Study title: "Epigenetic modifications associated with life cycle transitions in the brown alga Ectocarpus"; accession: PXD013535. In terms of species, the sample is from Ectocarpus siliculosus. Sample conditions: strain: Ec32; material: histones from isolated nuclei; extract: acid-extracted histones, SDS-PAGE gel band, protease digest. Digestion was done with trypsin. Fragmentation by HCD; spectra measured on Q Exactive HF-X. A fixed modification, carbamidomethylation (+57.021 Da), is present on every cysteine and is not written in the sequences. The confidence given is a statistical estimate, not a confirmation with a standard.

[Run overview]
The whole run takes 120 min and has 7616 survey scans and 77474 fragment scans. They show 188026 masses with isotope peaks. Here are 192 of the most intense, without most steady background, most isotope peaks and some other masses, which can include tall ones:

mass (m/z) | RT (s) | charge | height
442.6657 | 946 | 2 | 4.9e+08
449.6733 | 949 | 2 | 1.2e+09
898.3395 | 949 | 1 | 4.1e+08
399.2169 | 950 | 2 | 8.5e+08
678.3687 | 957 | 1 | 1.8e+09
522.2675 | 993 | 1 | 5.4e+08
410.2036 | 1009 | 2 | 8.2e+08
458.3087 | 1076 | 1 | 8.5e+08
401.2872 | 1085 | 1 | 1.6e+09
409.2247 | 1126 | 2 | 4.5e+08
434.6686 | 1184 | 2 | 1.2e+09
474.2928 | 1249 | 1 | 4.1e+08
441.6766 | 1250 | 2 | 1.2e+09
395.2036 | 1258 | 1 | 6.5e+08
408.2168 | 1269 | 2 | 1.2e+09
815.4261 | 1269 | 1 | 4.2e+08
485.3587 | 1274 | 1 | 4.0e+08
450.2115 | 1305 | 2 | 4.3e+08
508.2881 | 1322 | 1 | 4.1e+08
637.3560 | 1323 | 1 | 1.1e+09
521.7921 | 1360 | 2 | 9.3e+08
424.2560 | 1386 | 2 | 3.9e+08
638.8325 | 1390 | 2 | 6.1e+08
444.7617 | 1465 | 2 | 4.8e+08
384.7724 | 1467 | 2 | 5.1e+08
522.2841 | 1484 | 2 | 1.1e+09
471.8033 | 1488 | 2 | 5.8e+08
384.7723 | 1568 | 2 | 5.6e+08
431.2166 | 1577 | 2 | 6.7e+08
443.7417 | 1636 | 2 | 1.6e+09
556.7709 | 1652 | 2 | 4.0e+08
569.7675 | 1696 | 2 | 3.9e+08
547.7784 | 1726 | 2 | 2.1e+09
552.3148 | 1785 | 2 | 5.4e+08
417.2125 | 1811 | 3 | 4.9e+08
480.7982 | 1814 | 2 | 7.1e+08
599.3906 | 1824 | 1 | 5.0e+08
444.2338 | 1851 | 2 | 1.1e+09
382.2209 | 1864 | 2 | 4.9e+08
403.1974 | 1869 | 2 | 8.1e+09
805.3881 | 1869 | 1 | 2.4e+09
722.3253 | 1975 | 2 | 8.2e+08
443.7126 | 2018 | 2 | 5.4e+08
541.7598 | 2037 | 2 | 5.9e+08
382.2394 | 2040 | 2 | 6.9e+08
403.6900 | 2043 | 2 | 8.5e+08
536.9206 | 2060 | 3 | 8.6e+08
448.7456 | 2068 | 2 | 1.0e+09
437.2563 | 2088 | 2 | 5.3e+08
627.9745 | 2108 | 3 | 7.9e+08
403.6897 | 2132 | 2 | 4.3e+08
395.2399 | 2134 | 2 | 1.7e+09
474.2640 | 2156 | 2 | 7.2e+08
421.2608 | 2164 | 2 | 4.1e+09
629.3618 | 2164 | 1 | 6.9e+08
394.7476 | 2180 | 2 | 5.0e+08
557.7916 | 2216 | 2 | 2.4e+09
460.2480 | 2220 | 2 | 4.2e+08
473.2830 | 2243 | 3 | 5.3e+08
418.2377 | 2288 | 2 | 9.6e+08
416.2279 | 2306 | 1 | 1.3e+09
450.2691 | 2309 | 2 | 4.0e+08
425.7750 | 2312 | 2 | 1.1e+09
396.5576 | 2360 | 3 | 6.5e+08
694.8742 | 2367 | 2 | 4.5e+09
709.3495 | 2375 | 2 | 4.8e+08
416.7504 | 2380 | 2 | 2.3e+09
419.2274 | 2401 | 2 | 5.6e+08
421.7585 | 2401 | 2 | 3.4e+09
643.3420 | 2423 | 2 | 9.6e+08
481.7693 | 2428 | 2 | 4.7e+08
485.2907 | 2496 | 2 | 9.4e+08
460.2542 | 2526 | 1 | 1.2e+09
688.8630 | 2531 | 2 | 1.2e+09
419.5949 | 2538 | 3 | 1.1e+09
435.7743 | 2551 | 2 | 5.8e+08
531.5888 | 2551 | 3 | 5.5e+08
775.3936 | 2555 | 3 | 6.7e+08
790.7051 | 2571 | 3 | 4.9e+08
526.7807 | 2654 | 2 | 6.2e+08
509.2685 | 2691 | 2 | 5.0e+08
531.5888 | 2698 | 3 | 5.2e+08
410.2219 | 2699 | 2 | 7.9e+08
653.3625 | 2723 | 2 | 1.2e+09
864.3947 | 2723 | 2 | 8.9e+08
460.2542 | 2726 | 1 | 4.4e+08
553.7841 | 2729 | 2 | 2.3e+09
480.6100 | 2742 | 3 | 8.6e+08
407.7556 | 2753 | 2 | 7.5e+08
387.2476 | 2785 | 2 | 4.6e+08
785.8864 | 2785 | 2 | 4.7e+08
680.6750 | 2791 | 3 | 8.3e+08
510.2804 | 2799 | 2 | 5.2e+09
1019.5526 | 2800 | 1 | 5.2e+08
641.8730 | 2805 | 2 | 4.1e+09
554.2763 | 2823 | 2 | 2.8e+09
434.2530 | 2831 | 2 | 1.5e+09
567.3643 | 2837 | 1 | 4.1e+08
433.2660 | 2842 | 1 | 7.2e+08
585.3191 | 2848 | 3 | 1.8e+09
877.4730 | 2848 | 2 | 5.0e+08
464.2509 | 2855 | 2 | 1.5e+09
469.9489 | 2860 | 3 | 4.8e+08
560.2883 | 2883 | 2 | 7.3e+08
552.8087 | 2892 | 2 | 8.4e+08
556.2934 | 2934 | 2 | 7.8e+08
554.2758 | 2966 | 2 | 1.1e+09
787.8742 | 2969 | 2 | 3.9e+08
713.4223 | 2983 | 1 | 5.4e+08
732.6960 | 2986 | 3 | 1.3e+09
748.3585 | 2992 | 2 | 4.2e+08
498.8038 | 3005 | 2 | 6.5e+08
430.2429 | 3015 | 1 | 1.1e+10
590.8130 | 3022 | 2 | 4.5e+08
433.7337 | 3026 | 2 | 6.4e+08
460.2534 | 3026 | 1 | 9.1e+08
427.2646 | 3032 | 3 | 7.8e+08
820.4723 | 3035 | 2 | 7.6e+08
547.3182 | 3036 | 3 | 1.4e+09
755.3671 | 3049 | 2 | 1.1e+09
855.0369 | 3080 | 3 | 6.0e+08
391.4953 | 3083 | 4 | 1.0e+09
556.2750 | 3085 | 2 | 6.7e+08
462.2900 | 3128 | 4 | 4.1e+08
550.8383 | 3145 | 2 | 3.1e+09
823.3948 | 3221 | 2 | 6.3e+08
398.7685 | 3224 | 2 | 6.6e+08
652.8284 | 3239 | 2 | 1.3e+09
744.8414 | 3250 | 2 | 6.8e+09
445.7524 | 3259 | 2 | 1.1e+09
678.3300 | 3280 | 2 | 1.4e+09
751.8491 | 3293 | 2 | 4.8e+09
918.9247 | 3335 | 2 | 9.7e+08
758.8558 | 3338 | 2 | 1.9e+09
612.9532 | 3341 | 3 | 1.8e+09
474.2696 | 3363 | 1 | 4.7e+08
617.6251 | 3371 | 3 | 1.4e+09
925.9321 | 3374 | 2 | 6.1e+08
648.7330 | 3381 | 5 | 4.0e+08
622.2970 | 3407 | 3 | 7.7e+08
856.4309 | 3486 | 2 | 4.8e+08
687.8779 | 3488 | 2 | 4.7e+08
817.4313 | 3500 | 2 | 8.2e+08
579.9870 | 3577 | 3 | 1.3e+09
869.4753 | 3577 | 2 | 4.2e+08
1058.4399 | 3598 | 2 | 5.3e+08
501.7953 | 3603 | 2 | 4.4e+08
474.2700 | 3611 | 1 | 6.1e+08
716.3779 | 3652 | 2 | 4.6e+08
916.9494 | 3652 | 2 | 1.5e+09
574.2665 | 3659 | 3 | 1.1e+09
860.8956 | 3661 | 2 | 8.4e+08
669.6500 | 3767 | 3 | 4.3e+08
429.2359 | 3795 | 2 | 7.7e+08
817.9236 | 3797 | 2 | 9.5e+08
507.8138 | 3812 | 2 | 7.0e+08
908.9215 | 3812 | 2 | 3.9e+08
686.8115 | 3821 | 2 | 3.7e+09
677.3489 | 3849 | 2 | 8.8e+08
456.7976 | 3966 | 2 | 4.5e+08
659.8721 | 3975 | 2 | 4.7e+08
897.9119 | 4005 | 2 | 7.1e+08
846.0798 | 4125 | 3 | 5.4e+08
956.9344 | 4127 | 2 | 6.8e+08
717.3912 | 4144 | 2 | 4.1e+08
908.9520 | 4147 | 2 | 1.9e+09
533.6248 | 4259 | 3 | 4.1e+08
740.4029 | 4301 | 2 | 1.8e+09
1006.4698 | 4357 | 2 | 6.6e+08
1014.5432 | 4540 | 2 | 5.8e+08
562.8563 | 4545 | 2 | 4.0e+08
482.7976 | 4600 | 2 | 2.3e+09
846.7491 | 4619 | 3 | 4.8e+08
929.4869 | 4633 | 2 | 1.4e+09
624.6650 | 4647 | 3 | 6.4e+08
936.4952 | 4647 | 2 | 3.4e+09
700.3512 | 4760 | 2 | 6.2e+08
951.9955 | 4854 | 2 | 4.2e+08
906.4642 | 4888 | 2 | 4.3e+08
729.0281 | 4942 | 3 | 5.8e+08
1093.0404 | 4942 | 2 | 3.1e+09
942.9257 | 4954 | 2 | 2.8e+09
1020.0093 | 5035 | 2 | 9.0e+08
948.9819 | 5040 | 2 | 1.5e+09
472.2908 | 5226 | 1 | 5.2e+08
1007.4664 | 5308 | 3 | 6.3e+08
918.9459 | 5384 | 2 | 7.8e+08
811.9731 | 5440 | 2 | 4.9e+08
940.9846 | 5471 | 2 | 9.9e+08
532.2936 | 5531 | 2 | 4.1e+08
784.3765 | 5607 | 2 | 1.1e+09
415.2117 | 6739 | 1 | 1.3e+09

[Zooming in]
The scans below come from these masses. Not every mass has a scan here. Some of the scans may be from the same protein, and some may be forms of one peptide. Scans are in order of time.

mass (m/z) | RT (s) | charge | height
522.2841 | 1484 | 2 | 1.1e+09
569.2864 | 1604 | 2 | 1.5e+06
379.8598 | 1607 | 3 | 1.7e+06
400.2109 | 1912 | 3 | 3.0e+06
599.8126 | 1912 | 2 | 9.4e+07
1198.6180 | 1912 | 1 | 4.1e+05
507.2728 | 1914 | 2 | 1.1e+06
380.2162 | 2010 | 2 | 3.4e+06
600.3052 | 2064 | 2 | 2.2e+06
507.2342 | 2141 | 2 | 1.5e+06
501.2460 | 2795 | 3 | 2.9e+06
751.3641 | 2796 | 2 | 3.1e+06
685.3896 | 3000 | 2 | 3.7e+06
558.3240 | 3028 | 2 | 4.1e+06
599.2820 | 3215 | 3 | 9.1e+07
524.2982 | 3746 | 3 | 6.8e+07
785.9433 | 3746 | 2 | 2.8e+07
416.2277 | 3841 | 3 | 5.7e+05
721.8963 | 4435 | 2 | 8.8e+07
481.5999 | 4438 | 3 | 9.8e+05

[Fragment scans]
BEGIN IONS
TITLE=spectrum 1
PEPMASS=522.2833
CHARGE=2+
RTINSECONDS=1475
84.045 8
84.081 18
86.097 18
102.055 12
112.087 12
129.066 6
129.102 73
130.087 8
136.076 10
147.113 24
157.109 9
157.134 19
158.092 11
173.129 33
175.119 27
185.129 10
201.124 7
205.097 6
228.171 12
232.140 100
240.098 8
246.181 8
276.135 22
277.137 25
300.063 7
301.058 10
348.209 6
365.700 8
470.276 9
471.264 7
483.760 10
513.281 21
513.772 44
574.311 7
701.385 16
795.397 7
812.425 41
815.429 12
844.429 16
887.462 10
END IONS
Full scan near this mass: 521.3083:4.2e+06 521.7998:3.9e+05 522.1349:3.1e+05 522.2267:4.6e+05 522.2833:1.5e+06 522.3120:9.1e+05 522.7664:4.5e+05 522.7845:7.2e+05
Explained peaks: y1 +R (175.119); y8 (887.462); b4 (470.276); y1-H2O (157.109); y1-NH3 (158.092); precursor-H2O 2+ (513.281); precursor-NH3 2+ (513.772); immonium E-H2O (84.045); immonium L/I (86.097); immonium E (102.055); immonium R-NH3 (112.087)
Peptide call: RLAEAQEAR
Estimated probability: 0.65
Could also be: other (confidence 0.35)
Source protein: Uncharacterized protein (Esi_0117_0009, D7FI24), if the peptide is right

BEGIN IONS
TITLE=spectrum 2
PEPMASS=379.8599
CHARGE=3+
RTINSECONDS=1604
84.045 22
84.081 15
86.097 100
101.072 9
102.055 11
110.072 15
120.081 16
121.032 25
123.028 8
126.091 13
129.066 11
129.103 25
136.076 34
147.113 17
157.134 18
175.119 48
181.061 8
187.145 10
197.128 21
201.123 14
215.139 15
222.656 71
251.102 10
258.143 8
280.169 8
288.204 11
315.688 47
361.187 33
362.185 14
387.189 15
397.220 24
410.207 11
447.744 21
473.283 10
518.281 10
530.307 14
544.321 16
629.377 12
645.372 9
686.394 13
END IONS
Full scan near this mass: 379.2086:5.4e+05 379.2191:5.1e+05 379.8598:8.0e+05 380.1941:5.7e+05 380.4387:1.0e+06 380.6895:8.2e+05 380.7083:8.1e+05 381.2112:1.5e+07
Explained peaks: y1 +R (175.119); y3 2+ +LR (222.656); y4 2+ +D (280.169); y5 2+ +A (315.688); y6 2+ +Y (397.220); y7 2+ +T (447.744); a1 (102.055); immonium E-H2O (84.045); immonium L/I (86.097); immonium Y (136.076)
Peptide call: ENTYADLRR
Estimated probability: 0.99
Source protein: SF-assemblin (SFA, D7FSG8)

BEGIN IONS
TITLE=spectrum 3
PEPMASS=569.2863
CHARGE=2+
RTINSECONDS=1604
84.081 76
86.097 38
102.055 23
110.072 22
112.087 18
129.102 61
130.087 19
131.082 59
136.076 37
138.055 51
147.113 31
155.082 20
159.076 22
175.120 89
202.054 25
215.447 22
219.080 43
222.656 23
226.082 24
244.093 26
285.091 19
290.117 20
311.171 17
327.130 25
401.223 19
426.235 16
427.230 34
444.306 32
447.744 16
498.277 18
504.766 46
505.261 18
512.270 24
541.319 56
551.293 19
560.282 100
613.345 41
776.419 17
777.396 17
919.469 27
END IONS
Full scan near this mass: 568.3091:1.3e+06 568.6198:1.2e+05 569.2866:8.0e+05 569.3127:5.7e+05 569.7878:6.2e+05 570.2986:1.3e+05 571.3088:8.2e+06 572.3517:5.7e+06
Explained peaks: y1 +R (175.120); y3 +LR (444.306); y7 2+ (447.744); y8 2+ +N (504.766); b2 +EN (244.093); y4-H2O (541.319); y5-NH3 (613.345); b2-H2O (226.082); b3-H2O (327.130); a1 (102.055); precursor-H2O 2+ (560.282); immonium L/I (86.097); immonium R-NH3 (112.087); immonium Y (136.076)
Peptide call: ENTYADLRR
Estimated probability: 0.99
Source protein: SF-assemblin (SFA, D7FSG8)

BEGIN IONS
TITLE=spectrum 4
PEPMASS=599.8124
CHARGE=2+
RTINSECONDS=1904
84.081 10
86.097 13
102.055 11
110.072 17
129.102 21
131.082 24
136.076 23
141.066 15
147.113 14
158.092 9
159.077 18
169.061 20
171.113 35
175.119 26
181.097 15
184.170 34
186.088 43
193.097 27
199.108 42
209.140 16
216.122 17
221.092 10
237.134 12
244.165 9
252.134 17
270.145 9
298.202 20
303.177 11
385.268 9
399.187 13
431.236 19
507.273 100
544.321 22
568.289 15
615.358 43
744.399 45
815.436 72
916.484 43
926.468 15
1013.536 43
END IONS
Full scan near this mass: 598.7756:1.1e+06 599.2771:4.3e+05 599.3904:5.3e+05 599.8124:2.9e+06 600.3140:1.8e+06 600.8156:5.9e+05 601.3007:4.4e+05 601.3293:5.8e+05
Explained peaks: y1 +R (175.119); y2 +Q (303.177); y3 +Q (431.236); y4 +L (544.321); y5 +A (615.358); y6 +E (744.399); y7 +A (815.436); y8 +T (916.484); y9 +P (1013.536); y9 2+ (507.273); b2 +AN (186.088); b2-NH3 (169.061); a2 (158.092); internal PT-CO (171.113); internal PT-H2O (181.097); internal PT (199.108); internal PTA-H2O (252.134); internal PTA (270.145); internal PTAE (399.187); immonium L/I (86.097); immonium E (102.055)
Peptide call: ANPTAEALQQR
Estimated probability: 0.99
Source protein: Uncharacterized protein (Esi_0311_0009, D7FWQ9)

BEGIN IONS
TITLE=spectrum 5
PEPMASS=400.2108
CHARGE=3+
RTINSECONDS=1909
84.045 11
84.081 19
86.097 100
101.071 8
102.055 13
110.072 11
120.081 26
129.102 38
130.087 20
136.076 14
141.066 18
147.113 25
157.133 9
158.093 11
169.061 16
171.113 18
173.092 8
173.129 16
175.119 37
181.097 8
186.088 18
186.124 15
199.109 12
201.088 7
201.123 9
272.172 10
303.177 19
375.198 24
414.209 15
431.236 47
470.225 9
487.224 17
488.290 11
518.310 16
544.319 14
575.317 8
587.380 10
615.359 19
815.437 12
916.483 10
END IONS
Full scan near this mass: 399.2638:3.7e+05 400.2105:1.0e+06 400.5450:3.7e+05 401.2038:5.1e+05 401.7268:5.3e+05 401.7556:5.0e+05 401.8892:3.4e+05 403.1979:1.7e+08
Same neutral mass as scan 4, in a different charge state and at about the same time. Shared peaks include that scan's b2, y1, y2, y3, y4, y5, y7 and y8.
Explained peaks: y1 +R (175.119); y2 +Q (303.177); y3 +Q (431.236); y4 +L (544.319); y5 +A (615.359); y7 +AE (815.437); y8 +T (916.483); b2 +AN (186.088); y3-NH3 (414.209); b2-NH3 (169.061); a2 (158.093); internal PT-CO (171.113); internal TA (173.092); internal PT-H2O (181.097); internal PT (199.109); internal AE (201.088); internal PTAEA (470.225); immonium E-H2O (84.045); immonium L/I (86.097); immonium Q (101.071); immonium E (102.055)
Peptide call: ANPTAEALQQR
Estimated probability: 0.99
Source protein: Uncharacterized protein (Esi_0311_0009, D7FWQ9)

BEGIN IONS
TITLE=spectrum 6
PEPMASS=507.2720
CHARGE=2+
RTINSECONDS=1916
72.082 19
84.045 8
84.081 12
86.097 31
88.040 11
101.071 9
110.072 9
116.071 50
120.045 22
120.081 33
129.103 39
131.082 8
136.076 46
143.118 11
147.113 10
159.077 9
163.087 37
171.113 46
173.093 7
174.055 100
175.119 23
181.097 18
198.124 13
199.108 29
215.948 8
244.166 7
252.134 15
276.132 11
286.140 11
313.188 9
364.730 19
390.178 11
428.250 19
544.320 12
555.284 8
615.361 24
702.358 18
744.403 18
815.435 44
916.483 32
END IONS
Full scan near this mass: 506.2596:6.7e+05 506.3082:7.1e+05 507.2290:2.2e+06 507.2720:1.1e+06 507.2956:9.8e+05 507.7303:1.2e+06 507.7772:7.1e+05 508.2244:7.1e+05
Compared with scan 4, this peptide measures about 185.08 Da lighter. The two peak together, so the shorter may have broken off the longer in the ion source. The peaks in common include scan 4's y1, y4, y5, y6, y7 and y8.
Explained peaks: y1 +R (175.119); y4 +LQQ (544.320); y5 +A (615.361); y6 +E (744.403); y7 +A (815.435); y8 +T (916.483); b2 +PT (199.108); b2-H2O (181.097); b3-H2O (252.134); a2 (171.113); internal ALQ (313.188); immonium E-H2O (84.045); immonium L/I (86.097); immonium Q (101.071)
Peptide call: PTAEALQQR
Estimated probability: 0.99
Source protein: Uncharacterized protein (Esi_0311_0009, D7FWQ9)

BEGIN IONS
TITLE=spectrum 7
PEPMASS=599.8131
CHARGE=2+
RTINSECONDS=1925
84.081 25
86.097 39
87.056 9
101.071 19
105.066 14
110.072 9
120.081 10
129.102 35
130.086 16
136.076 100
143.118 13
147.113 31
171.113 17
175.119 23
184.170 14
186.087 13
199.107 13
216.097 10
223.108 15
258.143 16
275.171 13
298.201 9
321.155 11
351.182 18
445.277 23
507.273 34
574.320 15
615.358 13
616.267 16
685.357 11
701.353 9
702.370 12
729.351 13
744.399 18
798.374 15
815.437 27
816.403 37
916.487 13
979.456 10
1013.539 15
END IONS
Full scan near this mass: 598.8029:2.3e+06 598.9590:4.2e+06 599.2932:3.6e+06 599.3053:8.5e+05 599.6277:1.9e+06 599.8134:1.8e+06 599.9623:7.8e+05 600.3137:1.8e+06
Same neutral mass as scan 5, at another charge and at about the same time. Shared peaks include that scan's b2, y1, y5, y7 and y8.
Explained peaks: y1 +R (175.119); y5 (615.358); y6 +E (744.399); y7 +A (815.437); y8 +T (916.487); y9 +P (1013.539); y9 2+ (507.273); b2 +AN (186.087); immonium L/I (86.097); immonium N (87.056); immonium Q (101.071)
Peptide call: ANPTAEALQQR
Estimated probability: 0.99
Source protein: Uncharacterized protein (Esi_0311_0009, D7FWQ9)
Likely also present: SQDREISYNQEGLQK, charge 3, m/z 598.96; its peaks: y1 (147.113); b2 (216.097); y2 (275.171); y4 (445.277); y5 (574.320); b5 (616.267); b6 (729.351)

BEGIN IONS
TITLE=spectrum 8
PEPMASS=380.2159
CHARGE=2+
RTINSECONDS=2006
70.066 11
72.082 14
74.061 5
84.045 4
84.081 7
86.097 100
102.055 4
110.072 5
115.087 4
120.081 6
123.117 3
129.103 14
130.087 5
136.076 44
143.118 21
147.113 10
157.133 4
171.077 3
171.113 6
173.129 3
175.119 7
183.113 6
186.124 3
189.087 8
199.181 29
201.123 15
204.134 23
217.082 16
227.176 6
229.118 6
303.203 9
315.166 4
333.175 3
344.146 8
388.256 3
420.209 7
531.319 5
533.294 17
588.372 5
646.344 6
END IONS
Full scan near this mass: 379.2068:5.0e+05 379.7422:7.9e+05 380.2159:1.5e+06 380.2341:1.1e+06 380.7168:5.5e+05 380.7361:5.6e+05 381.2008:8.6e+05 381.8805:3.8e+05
Explained peaks: y1 +K (147.113); y2 +G (204.134); y3 +V (303.203); y5 +DI (531.319); y6 +D (646.344); b2 +LD (229.118); b3 +D (344.146); y1-H2O (129.103); y1-NH3 (130.087); y2-H2O (186.124); a2 (201.123); immonium V (72.082); immonium K-NH3 (84.081); immonium L/I (86.097)
Peptide call: LDDIVGK
Estimated probability: 0.95
Source protein: SF-assemblin (SFA, D7FSG8)

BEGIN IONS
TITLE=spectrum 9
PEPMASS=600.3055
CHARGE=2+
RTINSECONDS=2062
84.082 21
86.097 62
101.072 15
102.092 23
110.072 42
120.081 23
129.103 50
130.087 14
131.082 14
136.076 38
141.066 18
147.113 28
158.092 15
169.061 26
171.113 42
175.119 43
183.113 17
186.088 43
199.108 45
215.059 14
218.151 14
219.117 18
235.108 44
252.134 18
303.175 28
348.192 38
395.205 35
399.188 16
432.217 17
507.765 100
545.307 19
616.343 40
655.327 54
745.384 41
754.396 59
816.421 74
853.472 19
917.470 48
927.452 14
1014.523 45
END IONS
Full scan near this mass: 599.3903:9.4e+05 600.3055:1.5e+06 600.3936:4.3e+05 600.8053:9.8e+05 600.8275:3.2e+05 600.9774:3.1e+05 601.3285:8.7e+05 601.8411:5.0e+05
Relative to scan 7, the neutral mass is about 0.98 Da heavier. Shared peaks include scan 7's b2 and y1. Moved by the same mass: scan 7's y5 to 616.343, y6 to 745.384, y7 to 816.421, y8 to 917.470, y9 to 1014.523.
Explained peaks: y1 +R (175.119); y2 +Q (303.175); y3 +Q(deam) (432.217); y4 +L (545.307); y5 +A (616.343); y6 +E (745.384); y7 +A (816.421); y8 +T (917.470); y9 +P (1014.523); y9 2+ (507.765); b2 +AN (186.088); b2-NH3 (169.061); a2 (158.092); internal PT-CO (171.113); internal PT (199.108); internal PTAE (399.188); immonium L/I (86.097); immonium Q (101.072)
Peptide call: ANPTAEALQ(deam)QR
Estimated probability: 0.80
Could also be: ANPTAEALQQ(deam)R (confidence 0.15)
Source protein: Uncharacterized protein (Esi_0311_0009, D7FWQ9)

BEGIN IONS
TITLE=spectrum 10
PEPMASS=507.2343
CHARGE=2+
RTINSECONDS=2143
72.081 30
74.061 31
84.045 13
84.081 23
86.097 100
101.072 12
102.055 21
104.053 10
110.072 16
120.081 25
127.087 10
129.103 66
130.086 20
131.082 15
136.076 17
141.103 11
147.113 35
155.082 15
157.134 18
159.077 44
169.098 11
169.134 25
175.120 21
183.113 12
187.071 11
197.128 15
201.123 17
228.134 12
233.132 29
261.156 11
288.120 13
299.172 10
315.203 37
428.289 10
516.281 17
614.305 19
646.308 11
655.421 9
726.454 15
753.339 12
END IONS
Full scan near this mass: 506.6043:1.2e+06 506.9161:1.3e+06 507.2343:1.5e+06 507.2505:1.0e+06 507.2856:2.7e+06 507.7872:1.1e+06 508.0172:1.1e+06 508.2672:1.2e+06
Explained peaks: y1 +K (147.113); y2 +N (261.156); y6 (753.339); y1-H2O (129.103); y1-NH3 (130.086); b2-CH4SO (197.128); a2 (233.132); immonium T (74.061); immonium E-H2O (84.045); immonium K-NH3 (84.081); immonium L/I (86.097); immonium E (102.055); immonium M (104.053); immonium F (120.081)
Peptide call: M(ox)LTDFENK
Estimated probability: 0.90
Source protein: SF-assemblin (SFA, D7FSG8)

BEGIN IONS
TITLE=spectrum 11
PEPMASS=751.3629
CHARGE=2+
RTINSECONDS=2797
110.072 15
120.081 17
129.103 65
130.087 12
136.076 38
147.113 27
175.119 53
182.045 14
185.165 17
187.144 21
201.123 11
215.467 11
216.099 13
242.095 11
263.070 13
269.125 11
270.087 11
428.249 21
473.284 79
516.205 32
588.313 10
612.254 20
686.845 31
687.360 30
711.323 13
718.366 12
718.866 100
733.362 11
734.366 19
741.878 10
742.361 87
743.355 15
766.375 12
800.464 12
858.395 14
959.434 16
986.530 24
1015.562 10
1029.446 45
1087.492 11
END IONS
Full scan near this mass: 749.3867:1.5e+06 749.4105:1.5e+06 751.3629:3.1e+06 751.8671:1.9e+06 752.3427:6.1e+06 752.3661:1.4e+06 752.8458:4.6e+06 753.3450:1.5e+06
Explained peaks: y1 +R (175.119); y4 +ALN (473.284); y5 +D (588.313); y7 +IV (800.464); y9 +GE (986.530); y12 2+ +RDD (686.845); b4 (516.205); b9 (1029.446); b2-NH3 (269.125); precursor-H2O 2+ (742.361)
Peptide call: ERDDGEIVDALNR
Estimated probability: 0.99
Source protein: SF-assemblin (SFA, D7FSG8)

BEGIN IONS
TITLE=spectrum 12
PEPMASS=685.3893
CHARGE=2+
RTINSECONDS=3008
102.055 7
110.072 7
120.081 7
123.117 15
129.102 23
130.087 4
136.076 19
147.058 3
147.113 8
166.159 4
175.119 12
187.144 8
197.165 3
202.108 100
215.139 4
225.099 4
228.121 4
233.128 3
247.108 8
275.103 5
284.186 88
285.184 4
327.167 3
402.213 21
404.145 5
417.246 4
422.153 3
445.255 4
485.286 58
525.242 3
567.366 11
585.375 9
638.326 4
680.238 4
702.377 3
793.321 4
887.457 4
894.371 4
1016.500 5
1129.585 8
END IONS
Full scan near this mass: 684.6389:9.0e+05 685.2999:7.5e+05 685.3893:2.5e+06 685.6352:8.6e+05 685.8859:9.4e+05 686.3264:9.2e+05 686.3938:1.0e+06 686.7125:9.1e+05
Explained peaks: nothing assigned
Peptide call: no reliable match

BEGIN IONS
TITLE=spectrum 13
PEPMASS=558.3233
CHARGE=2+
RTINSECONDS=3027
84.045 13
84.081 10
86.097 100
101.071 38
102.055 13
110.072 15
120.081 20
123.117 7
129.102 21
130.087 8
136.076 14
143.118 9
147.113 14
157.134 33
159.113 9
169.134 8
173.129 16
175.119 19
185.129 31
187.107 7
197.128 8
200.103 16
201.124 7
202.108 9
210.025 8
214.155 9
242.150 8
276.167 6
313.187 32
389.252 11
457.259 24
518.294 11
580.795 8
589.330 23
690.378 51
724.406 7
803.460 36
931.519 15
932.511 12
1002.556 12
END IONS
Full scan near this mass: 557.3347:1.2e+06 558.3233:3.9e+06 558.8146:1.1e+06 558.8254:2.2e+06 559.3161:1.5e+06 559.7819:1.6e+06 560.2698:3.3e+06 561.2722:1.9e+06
Explained peaks: y1 +R (175.119); y2 +T (276.167); y3 +L (389.252); y4 +E (518.294); y5 +A (589.330); y6 +T (690.378); y7 +L (803.460); y8 +Q (931.519); y9 +A (1002.556); b2 +IA (185.129); b3 +Q (313.187); y8-H2O 2+ (457.259); a2 (157.134); internal AQ (200.103); internal QL-CO (214.155); internal QL (242.150); immonium E-H2O (84.045); immonium L/I (86.097); immonium Q (101.071); immonium E (102.055)
Peptide call: IAQLTAELTR
Estimated probability: 0.99
Source protein: SF-assemblin (SFA, D7FSG8)

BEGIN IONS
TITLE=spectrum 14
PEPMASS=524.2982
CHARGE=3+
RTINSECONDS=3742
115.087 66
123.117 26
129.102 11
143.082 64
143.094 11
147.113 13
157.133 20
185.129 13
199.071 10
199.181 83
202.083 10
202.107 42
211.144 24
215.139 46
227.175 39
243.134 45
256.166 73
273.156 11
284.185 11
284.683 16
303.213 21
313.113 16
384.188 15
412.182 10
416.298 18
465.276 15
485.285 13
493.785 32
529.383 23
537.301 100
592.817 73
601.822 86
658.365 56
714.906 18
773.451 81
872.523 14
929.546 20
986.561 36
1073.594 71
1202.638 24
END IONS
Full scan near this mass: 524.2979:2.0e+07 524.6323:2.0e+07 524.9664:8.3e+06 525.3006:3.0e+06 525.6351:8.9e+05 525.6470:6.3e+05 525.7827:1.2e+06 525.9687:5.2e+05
Explained peaks: y1 +K (147.113); y2 +R (303.213); y3 +L (416.298); y4 +L (529.383); y6 +DE (773.451); y7 +V (872.523); y8 +G (929.546); y8 2+ (465.276); y9 +G (986.561); y9 2+ (493.785); y10 +S (1073.594); y10 2+ (537.301); y11 +E (1202.638); y11 2+ (601.822); y12 2+ +L (658.365); y13 2+ +L (714.906); b2 +AA (143.082); b3 +L (256.166); y1-H2O (129.102); y11-H2O 2+ (592.817); a2 (115.087); internal AL-CO (157.133); internal AL (185.129); internal LL-CO (199.181); internal SGG (202.083); internal LE-CO (215.139); internal LL (227.175); internal LE (243.134)
Peptide call: AALLESGGVDELLRK
Estimated probability: 0.99
Source protein: Uncharacterized protein (Esi_0311_0009, D7FWQ9)

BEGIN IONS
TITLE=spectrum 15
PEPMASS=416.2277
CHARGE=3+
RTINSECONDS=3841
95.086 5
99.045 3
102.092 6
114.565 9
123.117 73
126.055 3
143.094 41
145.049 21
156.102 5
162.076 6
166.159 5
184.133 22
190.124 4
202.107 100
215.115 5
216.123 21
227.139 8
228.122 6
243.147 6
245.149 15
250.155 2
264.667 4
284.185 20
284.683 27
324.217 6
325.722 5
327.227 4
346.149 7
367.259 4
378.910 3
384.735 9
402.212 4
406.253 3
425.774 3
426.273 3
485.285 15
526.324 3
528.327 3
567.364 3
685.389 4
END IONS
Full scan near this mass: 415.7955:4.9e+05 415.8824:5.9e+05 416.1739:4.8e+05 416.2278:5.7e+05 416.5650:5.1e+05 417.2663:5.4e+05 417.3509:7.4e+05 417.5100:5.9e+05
Explained peaks: nothing assigned
Peptide call: unassigned

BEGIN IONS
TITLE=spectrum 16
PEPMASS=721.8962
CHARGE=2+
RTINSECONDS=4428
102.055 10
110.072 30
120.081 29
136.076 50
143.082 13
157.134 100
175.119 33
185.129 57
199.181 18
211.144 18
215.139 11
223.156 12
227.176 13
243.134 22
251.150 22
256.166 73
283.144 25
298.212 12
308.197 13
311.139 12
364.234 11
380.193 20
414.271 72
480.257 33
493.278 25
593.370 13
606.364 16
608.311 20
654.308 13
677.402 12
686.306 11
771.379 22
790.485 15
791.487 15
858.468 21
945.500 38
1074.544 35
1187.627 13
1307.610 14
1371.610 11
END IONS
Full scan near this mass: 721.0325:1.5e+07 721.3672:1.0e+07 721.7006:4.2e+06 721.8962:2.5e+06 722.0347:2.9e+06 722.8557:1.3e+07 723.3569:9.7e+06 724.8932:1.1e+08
Compared with scan 14, the neutral mass is about 128.09 Da lighter. The peaks in common include scan 14's b2 and b3. Moved by the same mass: that scan's y2 to 175.119 (y1 here), y9 to 858.468 (y8 here), y10 to 945.500 (y9 here), y11 to 1074.544 (y10 here).
Explained peaks: y1 +R (175.119); y8 (858.468); y9 +S (945.500); y10 +E (1074.544); y11 +L (1187.627); b2 +AA (143.082); b3 +L (256.166); internal ALL (298.212); immonium E (102.055)
Peptide call: AALLESGGVDELLR
Estimated probability: 0.90
Source protein: Uncharacterized protein (Esi_0311_0009, D7FWQ9)

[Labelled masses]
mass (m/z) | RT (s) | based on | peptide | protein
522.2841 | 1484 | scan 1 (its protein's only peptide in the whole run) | RLAEAQEAR (uncertain) | Uncharacterized protein (D7FI24), if the peptide is right (rests on one peptide)
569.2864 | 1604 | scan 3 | ENTYADLRR | SFA
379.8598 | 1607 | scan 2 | ENTYADLRR | SFA
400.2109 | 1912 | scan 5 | ANPTAEALQQR | Uncharacterized protein (D7FWQ9)
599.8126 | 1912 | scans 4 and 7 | ANPTAEALQQR | Uncharacterized protein (D7FWQ9)
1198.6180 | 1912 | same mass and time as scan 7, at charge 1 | ANPTAEALQQR | Uncharacterized protein (D7FWQ9)
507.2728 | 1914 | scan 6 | PTAEALQQR | Uncharacterized protein (D7FWQ9)
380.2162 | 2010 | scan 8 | LDDIVGK | SFA
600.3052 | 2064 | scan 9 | ANPTAEALQ(deam)QR (site uncertain) | Uncharacterized protein (D7FWQ9)
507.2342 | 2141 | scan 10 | M(ox)LTDFENK | SFA
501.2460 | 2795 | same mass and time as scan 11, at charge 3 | ERDDGEIVDALNR | SFA
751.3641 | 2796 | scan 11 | ERDDGEIVDALNR | SFA
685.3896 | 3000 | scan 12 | not assigned | -
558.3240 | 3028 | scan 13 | IAQLTAELTR | SFA
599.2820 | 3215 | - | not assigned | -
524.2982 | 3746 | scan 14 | AALLESGGVDELLRK | Uncharacterized protein (D7FWQ9)
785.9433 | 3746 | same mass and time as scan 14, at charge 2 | AALLESGGVDELLRK | Uncharacterized protein (D7FWQ9)
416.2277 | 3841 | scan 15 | not assigned | -
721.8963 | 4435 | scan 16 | AALLESGGVDELLR | Uncharacterized protein (D7FWQ9)
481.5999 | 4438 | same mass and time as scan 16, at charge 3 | AALLESGGVDELLR | Uncharacterized protein (D7FWQ9)

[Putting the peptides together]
- Scans 2, 3, 8, 10, 11 and 13: 5 peptides of SF-assemblin (SFA, D7FSG8). These scans cover residues 56-65, 114-120, 149-156, 194-202 and 241-253 of its 270 residues.
- Scans 4, 5, 6, 7, 9, 14 and 16: 4 peptides of Uncharacterized protein (Esi_0311_0009, D7FWQ9). These scans cover residues 45-55 and 60-74 of its 250 residues.